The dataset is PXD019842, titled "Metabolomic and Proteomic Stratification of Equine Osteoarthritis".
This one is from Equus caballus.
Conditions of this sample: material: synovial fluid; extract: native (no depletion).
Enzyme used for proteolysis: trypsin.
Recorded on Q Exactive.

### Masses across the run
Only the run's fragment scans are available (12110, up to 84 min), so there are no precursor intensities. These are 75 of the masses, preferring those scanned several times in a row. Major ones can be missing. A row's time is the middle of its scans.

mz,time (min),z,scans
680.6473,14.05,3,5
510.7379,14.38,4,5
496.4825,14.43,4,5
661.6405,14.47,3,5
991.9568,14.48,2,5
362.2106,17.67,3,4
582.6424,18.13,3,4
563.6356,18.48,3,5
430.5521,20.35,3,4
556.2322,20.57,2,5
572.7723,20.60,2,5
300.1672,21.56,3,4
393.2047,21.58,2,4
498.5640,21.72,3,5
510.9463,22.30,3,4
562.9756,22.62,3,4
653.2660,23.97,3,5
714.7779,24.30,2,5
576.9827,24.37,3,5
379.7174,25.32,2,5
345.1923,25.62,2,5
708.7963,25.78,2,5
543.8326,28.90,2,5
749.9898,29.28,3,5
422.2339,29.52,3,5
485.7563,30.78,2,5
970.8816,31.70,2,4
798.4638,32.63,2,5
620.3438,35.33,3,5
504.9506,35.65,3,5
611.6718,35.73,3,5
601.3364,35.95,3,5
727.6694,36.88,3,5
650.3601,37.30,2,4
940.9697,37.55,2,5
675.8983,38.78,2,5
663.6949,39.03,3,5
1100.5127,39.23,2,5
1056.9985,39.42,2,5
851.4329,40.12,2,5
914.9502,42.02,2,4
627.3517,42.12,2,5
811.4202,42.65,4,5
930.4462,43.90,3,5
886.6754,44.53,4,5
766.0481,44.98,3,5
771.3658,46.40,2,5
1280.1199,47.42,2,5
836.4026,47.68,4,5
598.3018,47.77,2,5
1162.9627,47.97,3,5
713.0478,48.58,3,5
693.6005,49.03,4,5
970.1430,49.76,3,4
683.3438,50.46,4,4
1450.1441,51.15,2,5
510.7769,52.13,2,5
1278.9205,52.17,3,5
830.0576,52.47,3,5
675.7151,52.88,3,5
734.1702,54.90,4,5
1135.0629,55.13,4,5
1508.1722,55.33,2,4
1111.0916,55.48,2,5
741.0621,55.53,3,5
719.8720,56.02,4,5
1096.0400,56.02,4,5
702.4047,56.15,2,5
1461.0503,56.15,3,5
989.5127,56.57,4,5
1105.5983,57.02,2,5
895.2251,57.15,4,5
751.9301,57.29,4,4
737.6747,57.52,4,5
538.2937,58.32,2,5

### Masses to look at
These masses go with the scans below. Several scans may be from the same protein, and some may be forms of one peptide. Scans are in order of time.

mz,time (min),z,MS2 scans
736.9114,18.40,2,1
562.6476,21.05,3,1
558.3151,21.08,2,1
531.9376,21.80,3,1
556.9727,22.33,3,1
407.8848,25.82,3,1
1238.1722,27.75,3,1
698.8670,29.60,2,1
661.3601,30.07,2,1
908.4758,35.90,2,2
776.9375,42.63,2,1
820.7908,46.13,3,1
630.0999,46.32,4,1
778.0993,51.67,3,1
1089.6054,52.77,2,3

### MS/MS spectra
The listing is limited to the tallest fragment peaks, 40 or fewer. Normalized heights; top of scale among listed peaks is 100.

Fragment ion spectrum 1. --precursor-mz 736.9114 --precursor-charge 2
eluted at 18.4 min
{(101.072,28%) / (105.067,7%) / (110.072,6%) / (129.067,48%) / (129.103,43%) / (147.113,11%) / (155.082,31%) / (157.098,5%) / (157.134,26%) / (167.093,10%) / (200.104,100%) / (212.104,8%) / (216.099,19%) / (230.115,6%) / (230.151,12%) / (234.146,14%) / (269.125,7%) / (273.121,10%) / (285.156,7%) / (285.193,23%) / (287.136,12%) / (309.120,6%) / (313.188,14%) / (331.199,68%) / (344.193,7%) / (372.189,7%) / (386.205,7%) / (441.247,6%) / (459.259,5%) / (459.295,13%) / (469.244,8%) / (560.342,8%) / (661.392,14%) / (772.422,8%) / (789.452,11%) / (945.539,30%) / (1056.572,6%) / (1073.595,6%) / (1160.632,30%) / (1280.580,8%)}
Explained peaks: 147.113 -> y1 +K | 234.146 -> y2 +S | 331.199 -> y3 +P | 459.295 -> y4 +K | 560.342 -> y5 +T | 661.392 -> y6 +T | 789.452 -> y7 +Q | 945.539 -> y9 +GV | 1073.595 -> y10 +Q | 1160.632 -> y11 +S | 129.067 -> b2 +GA | 200.104 -> b3 +A | 313.188 -> b4 +I | 129.103 -> y1-H2O | 772.422 -> y7-NH3 | 1056.572 -> y10-NH3 | 101.072 -> a2 | 285.193 -> a4 | 157.098 -> GV internal | 212.104 -> QT-H2O internal | 216.099 -> SQ internal | 230.115 -> QT internal | 230.151 -> TK internal | 273.121 -> SQG internal | 285.156 -> QGV internal | 372.189 -> SQGV internal | 386.205 -> ISQG internal | 459.259 -> QTTK internal
Ranking:
#1 GAAISQGVQTTKPSK - 99%
Source protein: Immmunoglobulin lambda light chain variable region (IGL, A0A0A1E6F3)

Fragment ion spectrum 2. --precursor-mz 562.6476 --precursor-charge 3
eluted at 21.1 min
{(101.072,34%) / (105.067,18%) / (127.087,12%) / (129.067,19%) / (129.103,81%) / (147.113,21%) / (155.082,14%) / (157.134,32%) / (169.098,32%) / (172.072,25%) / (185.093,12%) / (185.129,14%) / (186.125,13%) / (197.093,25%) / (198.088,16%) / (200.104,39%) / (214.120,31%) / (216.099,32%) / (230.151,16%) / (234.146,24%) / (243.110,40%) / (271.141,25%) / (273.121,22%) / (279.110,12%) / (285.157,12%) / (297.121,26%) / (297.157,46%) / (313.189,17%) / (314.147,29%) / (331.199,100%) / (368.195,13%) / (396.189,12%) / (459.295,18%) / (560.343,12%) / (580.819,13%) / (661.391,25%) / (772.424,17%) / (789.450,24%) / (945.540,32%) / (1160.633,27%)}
Relative to scan 1, this peptide measures about 213.11 Da heavier. Recurring here: scan 1's y2, y3, y4, y5, y6, y7, y9 and y11.
Explained peaks: 147.113 -> y1 +K | 234.146 -> y2 +S | 331.199 -> y3 +P | 459.295 -> y4 +K | 230.151 -> y4++ | 560.343 -> y5 +T | 661.391 -> y6 +T | 789.450 -> y7 +Q | 945.540 -> y9 +GV | 1160.633 -> y11 +SQ | 580.819 -> y11++ | 214.120 -> b2 +VN | 271.141 -> b3 +G | 129.103 -> y1-H2O | 313.189 -> y3-H2O | 772.424 -> y7-NH3 | 197.093 -> b2-NH3 | 396.189 -> b5-NH3 | 186.125 -> a2 | 129.067 -> GA internal | 157.134 -> AI-CO internal | 172.072 -> NG internal | 185.093 -> PS internal | 185.129 -> AI internal | 198.088 -> SQ-H2O internal | 200.104 -> GAA internal | 216.099 -> SQ internal | 243.110 -> NGA internal | 273.121 -> SQG internal | 285.157 -> QGV internal | 314.147 -> NGAA internal | 101.072 -> imm. Q
Ranking:
#1 VNGAAISQGVQTTKPSK - 99%
Source protein: Immmunoglobulin lambda light chain variable region (IGL, A0A0A1E6F3)

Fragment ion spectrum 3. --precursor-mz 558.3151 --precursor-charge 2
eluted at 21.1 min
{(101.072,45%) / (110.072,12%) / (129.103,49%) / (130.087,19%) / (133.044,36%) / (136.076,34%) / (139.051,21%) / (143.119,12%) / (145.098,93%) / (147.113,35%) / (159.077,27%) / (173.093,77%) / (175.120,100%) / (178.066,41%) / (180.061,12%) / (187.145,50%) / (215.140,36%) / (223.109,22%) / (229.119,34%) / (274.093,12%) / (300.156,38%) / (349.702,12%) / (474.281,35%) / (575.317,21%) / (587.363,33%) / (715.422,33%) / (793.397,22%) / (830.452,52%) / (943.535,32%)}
Explained peaks: 175.120 -> y1 +R | 474.281 -> y3 +NK(+57.02) | 587.363 -> y4 +I | 715.422 -> y5 +Q | 830.452 -> y6 +D | 943.535 -> y7 +L | 173.093 -> b2 +TA | 349.702 -> y5-NH3++ | 145.098 -> a2 | 229.119 -> LD internal | 300.156 -> ALD internal | 101.072 -> imm. Q
Ranking:
#1 TALDQINK(+57.02)R - 75%
Source protein: Histidine-rich glycoprotein (hrg, A0A915VF08), if the peptide is right

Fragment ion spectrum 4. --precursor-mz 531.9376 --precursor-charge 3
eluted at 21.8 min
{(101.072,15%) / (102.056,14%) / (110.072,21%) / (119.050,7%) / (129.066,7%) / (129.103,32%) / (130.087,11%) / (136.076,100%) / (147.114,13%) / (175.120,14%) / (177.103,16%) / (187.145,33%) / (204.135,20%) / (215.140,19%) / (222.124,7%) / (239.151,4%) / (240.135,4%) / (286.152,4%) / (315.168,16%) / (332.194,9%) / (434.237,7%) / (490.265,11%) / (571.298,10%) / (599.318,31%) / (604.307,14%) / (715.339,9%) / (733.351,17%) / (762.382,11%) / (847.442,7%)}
Explained peaks: 147.114 -> y1 +K | 204.135 -> y2 +G | 332.194 -> y3 +Q | 490.265 -> y5 +GT | 604.307 -> y6 +N | 733.351 -> y7 +E | 599.318 -> b5 | 762.382 -> b6 +Y | 129.103 -> y1-H2O | 130.087 -> y1-NH3 | 315.168 -> y3-NH3 | 715.339 -> y7-H2O | 239.151 -> b2-H2O | 240.135 -> b2-NH3 | 101.072 -> imm. Q | 102.056 -> imm. E | 136.076 -> imm. Y
Ranking:
#1 KQINDYVENGTQGK - 99%
Source protein: a variant or close relative of Serpin family A member 1 (SERPINA1, A0A5F5PRE7)

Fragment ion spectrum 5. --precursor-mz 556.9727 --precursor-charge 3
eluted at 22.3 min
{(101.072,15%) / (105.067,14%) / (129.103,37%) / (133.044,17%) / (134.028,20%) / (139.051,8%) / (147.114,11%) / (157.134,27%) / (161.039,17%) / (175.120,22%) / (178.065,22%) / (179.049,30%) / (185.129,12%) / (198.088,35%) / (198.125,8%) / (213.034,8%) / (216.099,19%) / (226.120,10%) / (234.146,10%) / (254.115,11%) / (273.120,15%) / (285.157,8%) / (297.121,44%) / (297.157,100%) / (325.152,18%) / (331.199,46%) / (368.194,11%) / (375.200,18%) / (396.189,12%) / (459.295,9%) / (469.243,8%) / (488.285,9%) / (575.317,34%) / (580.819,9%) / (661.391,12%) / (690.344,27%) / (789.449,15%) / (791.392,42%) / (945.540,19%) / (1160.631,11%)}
Compared with scan 2, this peptide measures about 17.02 Da lighter. Shared peaks include that scan's y2, y3, y4, y6, y7, y9, y11 and y11++. Moved by the same mass: that scan's b3 to 254.115.
Explained peaks: 147.114 -> y1 +K | 234.146 -> y2 +S | 331.199 -> y3 +P | 459.295 -> y4 +K | 661.391 -> y6 +TT | 789.449 -> y7 +Q | 945.540 -> y9 +GV | 1160.631 -> y11 +SQ | 580.819 -> y11++ | 254.115 -> b3 +VN(-17.03)G | 325.152 -> b4 +A | 396.189 -> b5 +A | 129.103 -> y1-H2O | 226.120 -> a3 | 297.157 -> a4 | 368.194 -> a5 | 273.120 -> SQG internal | 285.157 -> QGV internal | 297.121 -> N(-17.03)GAA internal | 101.072 -> imm. Q
Ranking:
#1 VN(-17.03)GAAISQGVQTTKPSK - 70%
Source protein: Immmunoglobulin lambda light chain variable region (IGL, A0A0A1E6F3), if the peptide is right

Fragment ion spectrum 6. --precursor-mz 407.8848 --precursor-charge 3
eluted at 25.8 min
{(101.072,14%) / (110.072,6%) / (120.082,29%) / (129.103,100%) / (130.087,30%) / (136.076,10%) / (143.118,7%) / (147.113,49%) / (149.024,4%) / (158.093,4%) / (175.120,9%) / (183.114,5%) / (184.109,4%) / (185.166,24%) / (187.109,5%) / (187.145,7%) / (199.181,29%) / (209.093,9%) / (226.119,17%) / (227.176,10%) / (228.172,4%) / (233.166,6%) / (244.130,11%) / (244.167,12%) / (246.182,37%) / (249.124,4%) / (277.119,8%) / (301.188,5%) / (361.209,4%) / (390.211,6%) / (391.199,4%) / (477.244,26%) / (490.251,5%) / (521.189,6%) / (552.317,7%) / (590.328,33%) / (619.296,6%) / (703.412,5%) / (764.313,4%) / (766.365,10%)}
Explained peaks: 147.113 -> y1 +K | 246.182 -> y2 +V | 361.209 -> y3 +D | 490.251 -> y4 +E | 619.296 -> y5 +Q(+0.98) | 766.365 -> y6 +F | 129.103 -> y1-H2O | 130.087 -> y1-NH3 | 228.172 -> y2-H2O | 185.166 -> a2 | 391.199 -> DKF internal | 521.189 -> FQ(+0.98)ED internal | 120.082 -> imm. F
Ranking:
#1 LVDKFQ(+0.98)EDVK - 99%
Source protein: Serpin family A member 1 (SERPINA1, A0A5F5PRE7)

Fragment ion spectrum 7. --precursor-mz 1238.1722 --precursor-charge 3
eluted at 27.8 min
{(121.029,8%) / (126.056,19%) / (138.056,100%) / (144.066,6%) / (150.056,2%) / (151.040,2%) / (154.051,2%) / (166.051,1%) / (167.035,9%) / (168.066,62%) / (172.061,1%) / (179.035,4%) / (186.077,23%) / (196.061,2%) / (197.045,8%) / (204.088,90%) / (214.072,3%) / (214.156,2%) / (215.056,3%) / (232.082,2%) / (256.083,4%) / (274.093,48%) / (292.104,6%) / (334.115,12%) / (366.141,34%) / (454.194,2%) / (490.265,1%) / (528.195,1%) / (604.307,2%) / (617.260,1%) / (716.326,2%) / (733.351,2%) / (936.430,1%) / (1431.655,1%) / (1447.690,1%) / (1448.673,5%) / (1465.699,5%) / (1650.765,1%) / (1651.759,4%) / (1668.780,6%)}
Explained peaks: 490.265 -> y5 | 604.307 -> y6 +N | 733.351 -> b6 | 454.194 -> b4-NH3 | 617.260 -> b5-NH3 | 716.326 -> b6-NH3 | 214.156 -> a2 | 138.056 -> HexNAc fragment oxonium | 144.066 -> HexNAc fragment oxonium | 168.066 -> HexNAc-2H2O oxonium | 186.077 -> HexNAc-H2O oxonium | 204.088 -> HexNAc oxonium | 274.093 -> NeuAc-H2O oxonium | 292.104 -> NeuAc oxonium | 366.141 -> HexHexNAc oxonium | 528.195 -> Hex2HexNAc oxonium | 936.430 -> Y2++ | 1465.699 -> Y0 | 1668.780 -> Y1
Ranking:
#1 QINDYVEN(+2245.80)GTQGK via the M+1 peak - 90%
Source protein: a variant or close relative of Serpin family A member 1 (SERPINA1, A0A5F5PRE7)

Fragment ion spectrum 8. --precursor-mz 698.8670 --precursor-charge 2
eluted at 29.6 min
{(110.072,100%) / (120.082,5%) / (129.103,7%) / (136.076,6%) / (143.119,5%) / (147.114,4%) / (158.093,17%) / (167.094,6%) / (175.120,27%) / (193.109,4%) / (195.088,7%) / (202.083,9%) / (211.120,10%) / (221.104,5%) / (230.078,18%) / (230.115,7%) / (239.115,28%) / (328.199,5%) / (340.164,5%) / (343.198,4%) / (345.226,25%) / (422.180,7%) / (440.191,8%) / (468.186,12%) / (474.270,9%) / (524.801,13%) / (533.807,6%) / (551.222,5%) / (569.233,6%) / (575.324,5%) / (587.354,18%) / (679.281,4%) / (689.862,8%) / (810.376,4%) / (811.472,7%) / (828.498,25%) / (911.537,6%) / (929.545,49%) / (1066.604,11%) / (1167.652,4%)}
Explained peaks: 175.120 -> y1 +R | 345.226 -> y3 +GL | 474.270 -> y4 +E | 587.354 -> y5 +L | 828.498 -> y7 +QI | 929.545 -> y8 +T | 1066.604 -> y9 +H | 533.807 -> y9++ | 1167.652 -> y10 +T | 230.078 -> b2 +(+57.02)-GD | 468.186 -> b4 +TH | 569.233 -> b5 +T | 810.376 -> b7 +QI | 158.093 -> y1-NH3 | 328.199 -> y3-NH3 | 811.472 -> y7-NH3 | 911.537 -> y8-H2O | 524.801 -> y9-H2O++ | 575.324 -> y10-H2O++ | 551.222 -> b5-H2O | 679.281 -> b6-H2O | 202.083 -> a2 | 440.191 -> a4 | 689.862 -> precursor-H2O++ | 211.120 -> TH-CO internal | 221.104 -> TH-H2O internal | 230.115 -> TQ internal | 239.115 -> TH internal | 340.164 -> THT internal | 343.198 -> TQI internal | 110.072 -> imm. H
Ranking:
#1 (+57.02)-GDTHTQILEGLR - 70%
Source protein: Serpin family A member 1 (SERPINA1, A0A5F5PRE7), if the peptide is right

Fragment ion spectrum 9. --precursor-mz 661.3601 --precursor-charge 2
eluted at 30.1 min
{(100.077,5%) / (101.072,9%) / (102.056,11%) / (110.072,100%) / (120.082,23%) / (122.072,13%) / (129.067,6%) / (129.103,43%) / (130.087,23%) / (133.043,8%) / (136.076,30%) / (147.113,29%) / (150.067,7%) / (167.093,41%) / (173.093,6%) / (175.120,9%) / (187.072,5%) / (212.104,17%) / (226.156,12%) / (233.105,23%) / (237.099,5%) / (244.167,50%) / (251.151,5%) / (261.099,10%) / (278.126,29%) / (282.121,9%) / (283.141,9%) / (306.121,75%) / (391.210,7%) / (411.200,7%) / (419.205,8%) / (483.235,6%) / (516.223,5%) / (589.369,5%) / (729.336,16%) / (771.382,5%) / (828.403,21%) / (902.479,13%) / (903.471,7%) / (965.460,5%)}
Explained peaks: 147.113 -> y1 +K | 244.167 -> y2 +P | 282.121 -> b2 +(+57.02)-HS | 516.223 -> b4 +SF | 729.336 -> b6 +VN | 828.403 -> b7 +V | 965.460 -> b8 +H | 483.235 -> b8++ | 129.103 -> y1-H2O | 130.087 -> y1-NH3 | 226.156 -> y2-H2O | 167.093 -> a1 | 251.151 -> HL internal | 110.072 -> imm. H | 120.082 -> imm. F
Ranking:
#1 (+57.02)-HSSFVNVHLPK - 40%
#2 H(+57.02)SSFVNVHLPK - 30%
Source protein: Serpin family A member 1 (SERPINA1, A0A5F5PRE7), if the peptide is right

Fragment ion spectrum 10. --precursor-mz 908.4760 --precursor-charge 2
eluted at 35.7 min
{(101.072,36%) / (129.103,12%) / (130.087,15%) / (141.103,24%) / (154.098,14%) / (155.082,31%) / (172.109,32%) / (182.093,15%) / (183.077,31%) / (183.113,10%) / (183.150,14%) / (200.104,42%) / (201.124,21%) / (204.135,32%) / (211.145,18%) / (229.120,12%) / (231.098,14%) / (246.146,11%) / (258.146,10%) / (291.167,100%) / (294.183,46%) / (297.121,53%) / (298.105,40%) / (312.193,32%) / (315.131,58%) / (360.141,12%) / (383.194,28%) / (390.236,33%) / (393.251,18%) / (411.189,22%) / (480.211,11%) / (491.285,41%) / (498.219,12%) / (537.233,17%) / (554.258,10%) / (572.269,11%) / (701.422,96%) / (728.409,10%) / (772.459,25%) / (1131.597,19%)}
Explained peaks: no assignments
Ranking: unassigned

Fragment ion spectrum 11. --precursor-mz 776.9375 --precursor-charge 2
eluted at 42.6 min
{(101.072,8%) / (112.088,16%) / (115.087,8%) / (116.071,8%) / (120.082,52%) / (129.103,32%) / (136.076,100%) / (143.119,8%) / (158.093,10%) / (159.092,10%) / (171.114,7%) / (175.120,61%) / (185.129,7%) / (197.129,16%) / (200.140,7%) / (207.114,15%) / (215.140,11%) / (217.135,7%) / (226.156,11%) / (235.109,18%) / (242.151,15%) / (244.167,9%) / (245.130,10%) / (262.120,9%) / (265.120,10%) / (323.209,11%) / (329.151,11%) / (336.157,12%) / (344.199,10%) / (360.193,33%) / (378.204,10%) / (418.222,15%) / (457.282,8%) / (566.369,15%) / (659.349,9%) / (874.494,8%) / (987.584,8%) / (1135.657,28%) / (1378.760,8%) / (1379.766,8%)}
Explained peaks: 175.120 -> y1 +R | 1135.657 -> y9 | 262.120 -> b2 +FN | 418.222 -> b3 +R | 874.494 -> b7 | 987.584 -> b8 +I | 1378.760 -> b11 +IYD | 158.093 -> y1-NH3 | 217.135 -> PF-CO internal | 245.130 -> PF internal | 344.199 -> PFV internal | 457.282 -> PFVL internal | 112.088 -> imm. R-NH3 | 120.082 -> imm. F | 136.076 -> imm. Y | 1379.766 -> b11 13C
Ranking:
#1 FNRPFVLIIYDR - 90%
Source protein: Serpin family A member 1 (SERPINA1, A0A5F5PRE7)

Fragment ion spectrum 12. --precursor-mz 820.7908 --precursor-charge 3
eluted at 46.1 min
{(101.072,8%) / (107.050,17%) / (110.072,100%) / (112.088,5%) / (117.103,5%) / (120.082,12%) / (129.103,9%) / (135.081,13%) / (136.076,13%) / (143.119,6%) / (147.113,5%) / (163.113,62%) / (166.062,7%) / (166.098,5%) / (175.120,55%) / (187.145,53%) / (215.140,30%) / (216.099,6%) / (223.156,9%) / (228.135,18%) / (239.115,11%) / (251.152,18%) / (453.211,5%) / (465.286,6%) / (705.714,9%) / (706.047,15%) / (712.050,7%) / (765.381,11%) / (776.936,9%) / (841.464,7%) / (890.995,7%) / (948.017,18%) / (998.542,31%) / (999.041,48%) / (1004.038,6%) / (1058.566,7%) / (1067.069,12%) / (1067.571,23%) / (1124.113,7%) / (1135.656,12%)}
Explained peaks: 175.120 -> y1 +R | 453.211 -> y3 +YD | 1135.656 -> y9 | 776.936 -> y12++ +FNR | 841.464 -> y13++ +E | 890.995 -> y14++ +V | 998.542 -> y16++ +TN | 1067.069 -> y17++ +H | 215.140 -> b2 +TL | 465.286 -> b4 +LH | 1058.566 -> y17-NH3++ | 187.145 -> a2 | 216.099 -> TN internal | 223.156 -> LH-CO internal | 239.115 -> HT internal | 251.152 -> LH internal | 110.072 -> imm. H | 112.088 -> imm. R-NH3 | 120.082 -> imm. F | 136.076 -> imm. Y | 999.041 -> y16++ 13C | 1067.571 -> y17++ 13C
Ranking:
#1 TLLHTNVEFNRPFVLIIYDR - 99%
Source protein: a variant or close relative of Serpin family A member 1 (SERPINA1, A0A5F5PRE7)

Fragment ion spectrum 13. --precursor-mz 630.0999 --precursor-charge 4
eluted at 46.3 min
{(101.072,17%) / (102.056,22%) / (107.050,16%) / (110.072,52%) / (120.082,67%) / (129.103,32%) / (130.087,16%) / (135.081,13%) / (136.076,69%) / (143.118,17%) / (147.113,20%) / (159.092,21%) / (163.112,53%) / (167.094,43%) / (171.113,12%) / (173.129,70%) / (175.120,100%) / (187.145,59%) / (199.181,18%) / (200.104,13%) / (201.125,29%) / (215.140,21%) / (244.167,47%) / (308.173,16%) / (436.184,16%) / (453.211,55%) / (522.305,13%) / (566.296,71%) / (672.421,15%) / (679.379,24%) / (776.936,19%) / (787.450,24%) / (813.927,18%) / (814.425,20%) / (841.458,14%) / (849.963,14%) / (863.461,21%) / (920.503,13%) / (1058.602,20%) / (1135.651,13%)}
Relative to scan 12, this peptide measures about 57.02 Da heavier. The peaks in common include that scan's b2, y1, y3, y9, y12++ and y13++. Shifted by that mass: that scan's b4 to 522.305.
Explained peaks: 175.120 -> y1 +R | 453.211 -> y3 +YD | 566.296 -> y4 +I | 679.379 -> y5 +I | 1135.651 -> y9 | 776.936 -> y12++ +FNR | 841.458 -> y13++ +E | 215.140 -> b2 +TL | 522.305 -> b4 +LH(+57.02) | 813.927 -> b13++ | 863.461 -> b14++ +V | 436.184 -> y3-NH3 | 187.145 -> a2 | 308.173 -> LH(+57.02) internal | 102.056 -> imm. E | 110.072 -> imm. H | 120.082 -> imm. F | 136.076 -> imm. Y | 814.425 -> b13++ 13C
Ranking:
#1 TLLH(+57.02)TNVEFNRPFVLIIYDR - 60%
#2 (+57.02)-TLLHTNVEFNRPFVLIIYDR - 10%
Source protein: a variant or close relative of Serpin family A member 1 (SERPINA1, A0A5F5PRE7), if the peptide is right

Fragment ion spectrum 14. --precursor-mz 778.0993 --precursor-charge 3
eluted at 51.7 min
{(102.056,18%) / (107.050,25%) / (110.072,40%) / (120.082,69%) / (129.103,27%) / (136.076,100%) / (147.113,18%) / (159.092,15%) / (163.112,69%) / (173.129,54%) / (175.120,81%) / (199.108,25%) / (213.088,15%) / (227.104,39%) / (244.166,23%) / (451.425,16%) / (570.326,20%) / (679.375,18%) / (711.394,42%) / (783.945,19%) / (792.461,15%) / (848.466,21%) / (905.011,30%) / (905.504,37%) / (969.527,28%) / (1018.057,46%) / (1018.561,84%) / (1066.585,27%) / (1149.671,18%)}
Explained peaks: 175.120 -> y1 +R | 679.375 -> y5 | 792.461 -> y6 +L | 1149.671 -> y9 +PFI | 783.945 -> y12++ +FNR | 848.466 -> y13++ +E | 905.011 -> y14++ +L | 969.527 -> y15++ +E | 1018.057 -> y16++ +P | 1066.585 -> y17++ +P | 711.394 -> y17+++ | 173.129 -> a2 | 199.108 -> PE-CO internal | 227.104 -> PE internal | 102.056 -> imm. E | 120.082 -> imm. F | 136.076 -> imm. Y | 1018.561 -> y16++ 13C
Ranking:
#1 SLPPELEFNRPFILIIYDR - 99%
Source protein: a variant or close relative of Serpin family A member 1 (SERPINA1, A0A5F5PRE7)

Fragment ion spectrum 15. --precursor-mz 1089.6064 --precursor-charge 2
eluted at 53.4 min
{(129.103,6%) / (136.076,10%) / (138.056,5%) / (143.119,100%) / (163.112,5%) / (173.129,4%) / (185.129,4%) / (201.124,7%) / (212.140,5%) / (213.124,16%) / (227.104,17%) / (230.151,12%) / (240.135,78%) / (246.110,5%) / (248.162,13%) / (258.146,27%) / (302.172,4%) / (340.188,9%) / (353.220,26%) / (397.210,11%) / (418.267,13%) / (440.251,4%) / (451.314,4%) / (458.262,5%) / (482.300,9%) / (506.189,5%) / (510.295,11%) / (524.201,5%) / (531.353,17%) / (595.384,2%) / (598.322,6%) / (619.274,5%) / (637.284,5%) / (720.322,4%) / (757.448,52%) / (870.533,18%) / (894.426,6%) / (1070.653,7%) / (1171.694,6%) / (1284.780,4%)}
Explained peaks: 248.162 -> y2 +TK | 418.267 -> y4 +GI | 531.353 -> y5 +L | 757.448 -> y7 +PE | 870.533 -> y8 +L | 1070.653 -> y10 +SI | 1171.694 -> y11 +T | 1284.780 -> y12 +L | 258.146 -> b2 +(+57.02)-LS | 458.262 -> b4 +IS | 894.426 -> b8 | 129.103 -> y1-H2O | 240.135 -> b2-H2O | 353.220 -> b3-H2O | 440.251 -> b4-H2O | 598.322 -> b6-H2O | 143.119 -> a1 | 230.151 -> a2 | 173.129 -> SI-CO internal | 201.124 -> SI internal | 227.104 -> PE internal | 246.110 -> SGT internal | 302.172 -> LTS internal | 340.188 -> LPE internal | 397.210 -> PELG internal | 510.295 -> PELGI internal | 136.076 -> imm. Y
Ranking:
#1 (+57.02)-LSISGTYDLTSILPELGITK - 70%
Source protein: Serpin family A member 1 (SERPINA1, A0A5F5PRE7), if the peptide is right

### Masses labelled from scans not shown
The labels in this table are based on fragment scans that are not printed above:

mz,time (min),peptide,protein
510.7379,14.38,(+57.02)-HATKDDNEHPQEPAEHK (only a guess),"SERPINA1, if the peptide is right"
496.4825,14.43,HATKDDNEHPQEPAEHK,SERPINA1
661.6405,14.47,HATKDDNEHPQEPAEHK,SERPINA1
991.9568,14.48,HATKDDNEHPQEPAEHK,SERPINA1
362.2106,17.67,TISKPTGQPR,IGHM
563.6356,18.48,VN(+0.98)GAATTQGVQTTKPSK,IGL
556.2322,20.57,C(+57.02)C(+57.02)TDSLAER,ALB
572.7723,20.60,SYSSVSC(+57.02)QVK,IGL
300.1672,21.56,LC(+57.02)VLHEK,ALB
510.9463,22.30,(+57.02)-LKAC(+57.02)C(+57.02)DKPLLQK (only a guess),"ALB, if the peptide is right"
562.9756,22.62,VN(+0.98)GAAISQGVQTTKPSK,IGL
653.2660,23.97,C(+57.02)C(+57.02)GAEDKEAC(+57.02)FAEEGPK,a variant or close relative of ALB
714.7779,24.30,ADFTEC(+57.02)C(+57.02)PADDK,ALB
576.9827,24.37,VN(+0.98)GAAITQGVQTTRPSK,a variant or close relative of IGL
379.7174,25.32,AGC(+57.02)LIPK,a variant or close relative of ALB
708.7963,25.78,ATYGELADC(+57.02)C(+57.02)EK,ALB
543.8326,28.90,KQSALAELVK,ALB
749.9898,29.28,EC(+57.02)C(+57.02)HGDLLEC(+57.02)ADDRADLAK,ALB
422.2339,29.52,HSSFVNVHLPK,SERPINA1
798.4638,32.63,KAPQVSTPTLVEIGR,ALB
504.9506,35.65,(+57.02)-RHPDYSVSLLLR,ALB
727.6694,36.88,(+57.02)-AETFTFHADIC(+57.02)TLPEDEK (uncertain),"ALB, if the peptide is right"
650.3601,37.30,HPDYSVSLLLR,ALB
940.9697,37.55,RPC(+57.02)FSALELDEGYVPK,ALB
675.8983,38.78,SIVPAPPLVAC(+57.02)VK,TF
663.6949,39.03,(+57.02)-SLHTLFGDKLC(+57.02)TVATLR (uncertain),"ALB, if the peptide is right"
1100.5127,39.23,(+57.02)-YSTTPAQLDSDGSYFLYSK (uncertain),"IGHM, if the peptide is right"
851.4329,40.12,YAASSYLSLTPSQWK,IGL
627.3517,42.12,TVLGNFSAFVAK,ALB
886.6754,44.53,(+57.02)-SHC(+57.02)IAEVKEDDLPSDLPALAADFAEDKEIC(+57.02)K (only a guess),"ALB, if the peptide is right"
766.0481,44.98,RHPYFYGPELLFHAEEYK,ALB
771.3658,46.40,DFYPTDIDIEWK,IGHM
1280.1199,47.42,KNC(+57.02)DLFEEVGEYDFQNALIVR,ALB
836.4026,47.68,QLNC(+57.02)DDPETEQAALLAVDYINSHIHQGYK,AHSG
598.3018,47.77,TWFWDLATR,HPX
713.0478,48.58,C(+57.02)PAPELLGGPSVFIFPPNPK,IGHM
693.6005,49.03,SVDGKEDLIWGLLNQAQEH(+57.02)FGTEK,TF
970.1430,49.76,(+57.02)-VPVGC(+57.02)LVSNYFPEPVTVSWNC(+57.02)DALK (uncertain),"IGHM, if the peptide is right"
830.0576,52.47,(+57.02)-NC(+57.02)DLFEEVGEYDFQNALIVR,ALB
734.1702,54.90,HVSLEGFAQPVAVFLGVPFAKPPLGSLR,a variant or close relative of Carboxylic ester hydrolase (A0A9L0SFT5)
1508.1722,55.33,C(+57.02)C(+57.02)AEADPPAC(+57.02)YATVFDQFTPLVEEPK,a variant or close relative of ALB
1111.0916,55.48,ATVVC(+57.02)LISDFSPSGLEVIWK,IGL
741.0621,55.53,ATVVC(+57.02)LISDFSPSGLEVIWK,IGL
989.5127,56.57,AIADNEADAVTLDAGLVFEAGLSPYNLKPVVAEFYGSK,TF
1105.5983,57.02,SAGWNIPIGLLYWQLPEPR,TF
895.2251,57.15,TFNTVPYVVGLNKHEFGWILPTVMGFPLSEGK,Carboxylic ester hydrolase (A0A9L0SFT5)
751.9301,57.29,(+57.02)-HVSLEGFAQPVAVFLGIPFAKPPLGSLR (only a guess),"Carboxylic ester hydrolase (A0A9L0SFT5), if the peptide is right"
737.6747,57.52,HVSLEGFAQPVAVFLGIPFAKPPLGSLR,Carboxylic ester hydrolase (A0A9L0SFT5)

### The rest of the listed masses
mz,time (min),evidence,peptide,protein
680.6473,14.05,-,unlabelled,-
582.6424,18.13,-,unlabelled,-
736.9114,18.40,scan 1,GAAISQGVQTTKPSK,IGL
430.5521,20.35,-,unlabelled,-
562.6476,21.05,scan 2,VNGAAISQGVQTTKPSK,IGL
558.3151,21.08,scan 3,TALDQINK(+57.02)R (uncertain),"hrg, if the peptide is right"
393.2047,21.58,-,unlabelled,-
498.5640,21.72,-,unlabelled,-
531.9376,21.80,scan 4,KQINDYVENGTQGK,a variant or close relative of SERPINA1
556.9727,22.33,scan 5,VN(-17.03)GAAISQGVQTTKPSK (uncertain),"IGL, if the peptide is right"
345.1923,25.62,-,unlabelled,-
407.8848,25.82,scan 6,LVDKFQ(+0.98)EDVK,SERPINA1
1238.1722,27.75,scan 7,QINDYVEN(+2245.80)GTQGK via the M+1 peak,a variant or close relative of SERPINA1
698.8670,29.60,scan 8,(+57.02)-GDTHTQILEGLR (uncertain),"SERPINA1, if the peptide is right"
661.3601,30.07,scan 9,(+57.02)-HSSFVNVHLPK (only a guess),"SERPINA1, if the peptide is right"
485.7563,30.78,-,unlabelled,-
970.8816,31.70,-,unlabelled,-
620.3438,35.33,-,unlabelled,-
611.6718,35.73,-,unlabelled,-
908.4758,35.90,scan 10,unlabelled,-
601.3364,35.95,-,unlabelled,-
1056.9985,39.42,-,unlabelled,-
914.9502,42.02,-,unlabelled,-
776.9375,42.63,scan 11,FNRPFVLIIYDR,SERPINA1
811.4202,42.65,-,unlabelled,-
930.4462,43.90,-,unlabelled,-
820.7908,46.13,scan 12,TLLHTNVEFNRPFVLIIYDR,a variant or close relative of SERPINA1
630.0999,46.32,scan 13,TLLH(+57.02)TNVEFNRPFVLIIYDR (uncertain),"a variant or close relative of SERPINA1, if the peptide is right"
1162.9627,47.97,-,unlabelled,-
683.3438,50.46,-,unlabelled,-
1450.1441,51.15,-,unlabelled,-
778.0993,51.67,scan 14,SLPPELEFNRPFILIIYDR,a variant or close relative of SERPINA1
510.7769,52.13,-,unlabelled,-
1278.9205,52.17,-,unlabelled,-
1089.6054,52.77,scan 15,(+57.02)-LSISGTYDLTSILPELGITK (uncertain),"SERPINA1, if the peptide is right"
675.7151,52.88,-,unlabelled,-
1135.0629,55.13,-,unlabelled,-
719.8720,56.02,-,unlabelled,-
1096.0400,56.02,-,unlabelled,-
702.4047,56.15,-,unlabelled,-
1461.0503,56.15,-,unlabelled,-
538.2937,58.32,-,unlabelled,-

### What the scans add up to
- Scans 1 and 2: 2 peptides of Immmunoglobulin lambda light chain variable region (IGL, A0A0A1E6F3). These scans cover residues 174-190 of its 225 residues. Scan 5 may belong here too.
- Scans 4, 6, 7, 11, 12 and 14: 6 peptides of Serpin family A member 1 (SERPINA1, A0A5F5PRE7) or of its close relatives. Scans 8, 9, 13 and 15 may belong here too.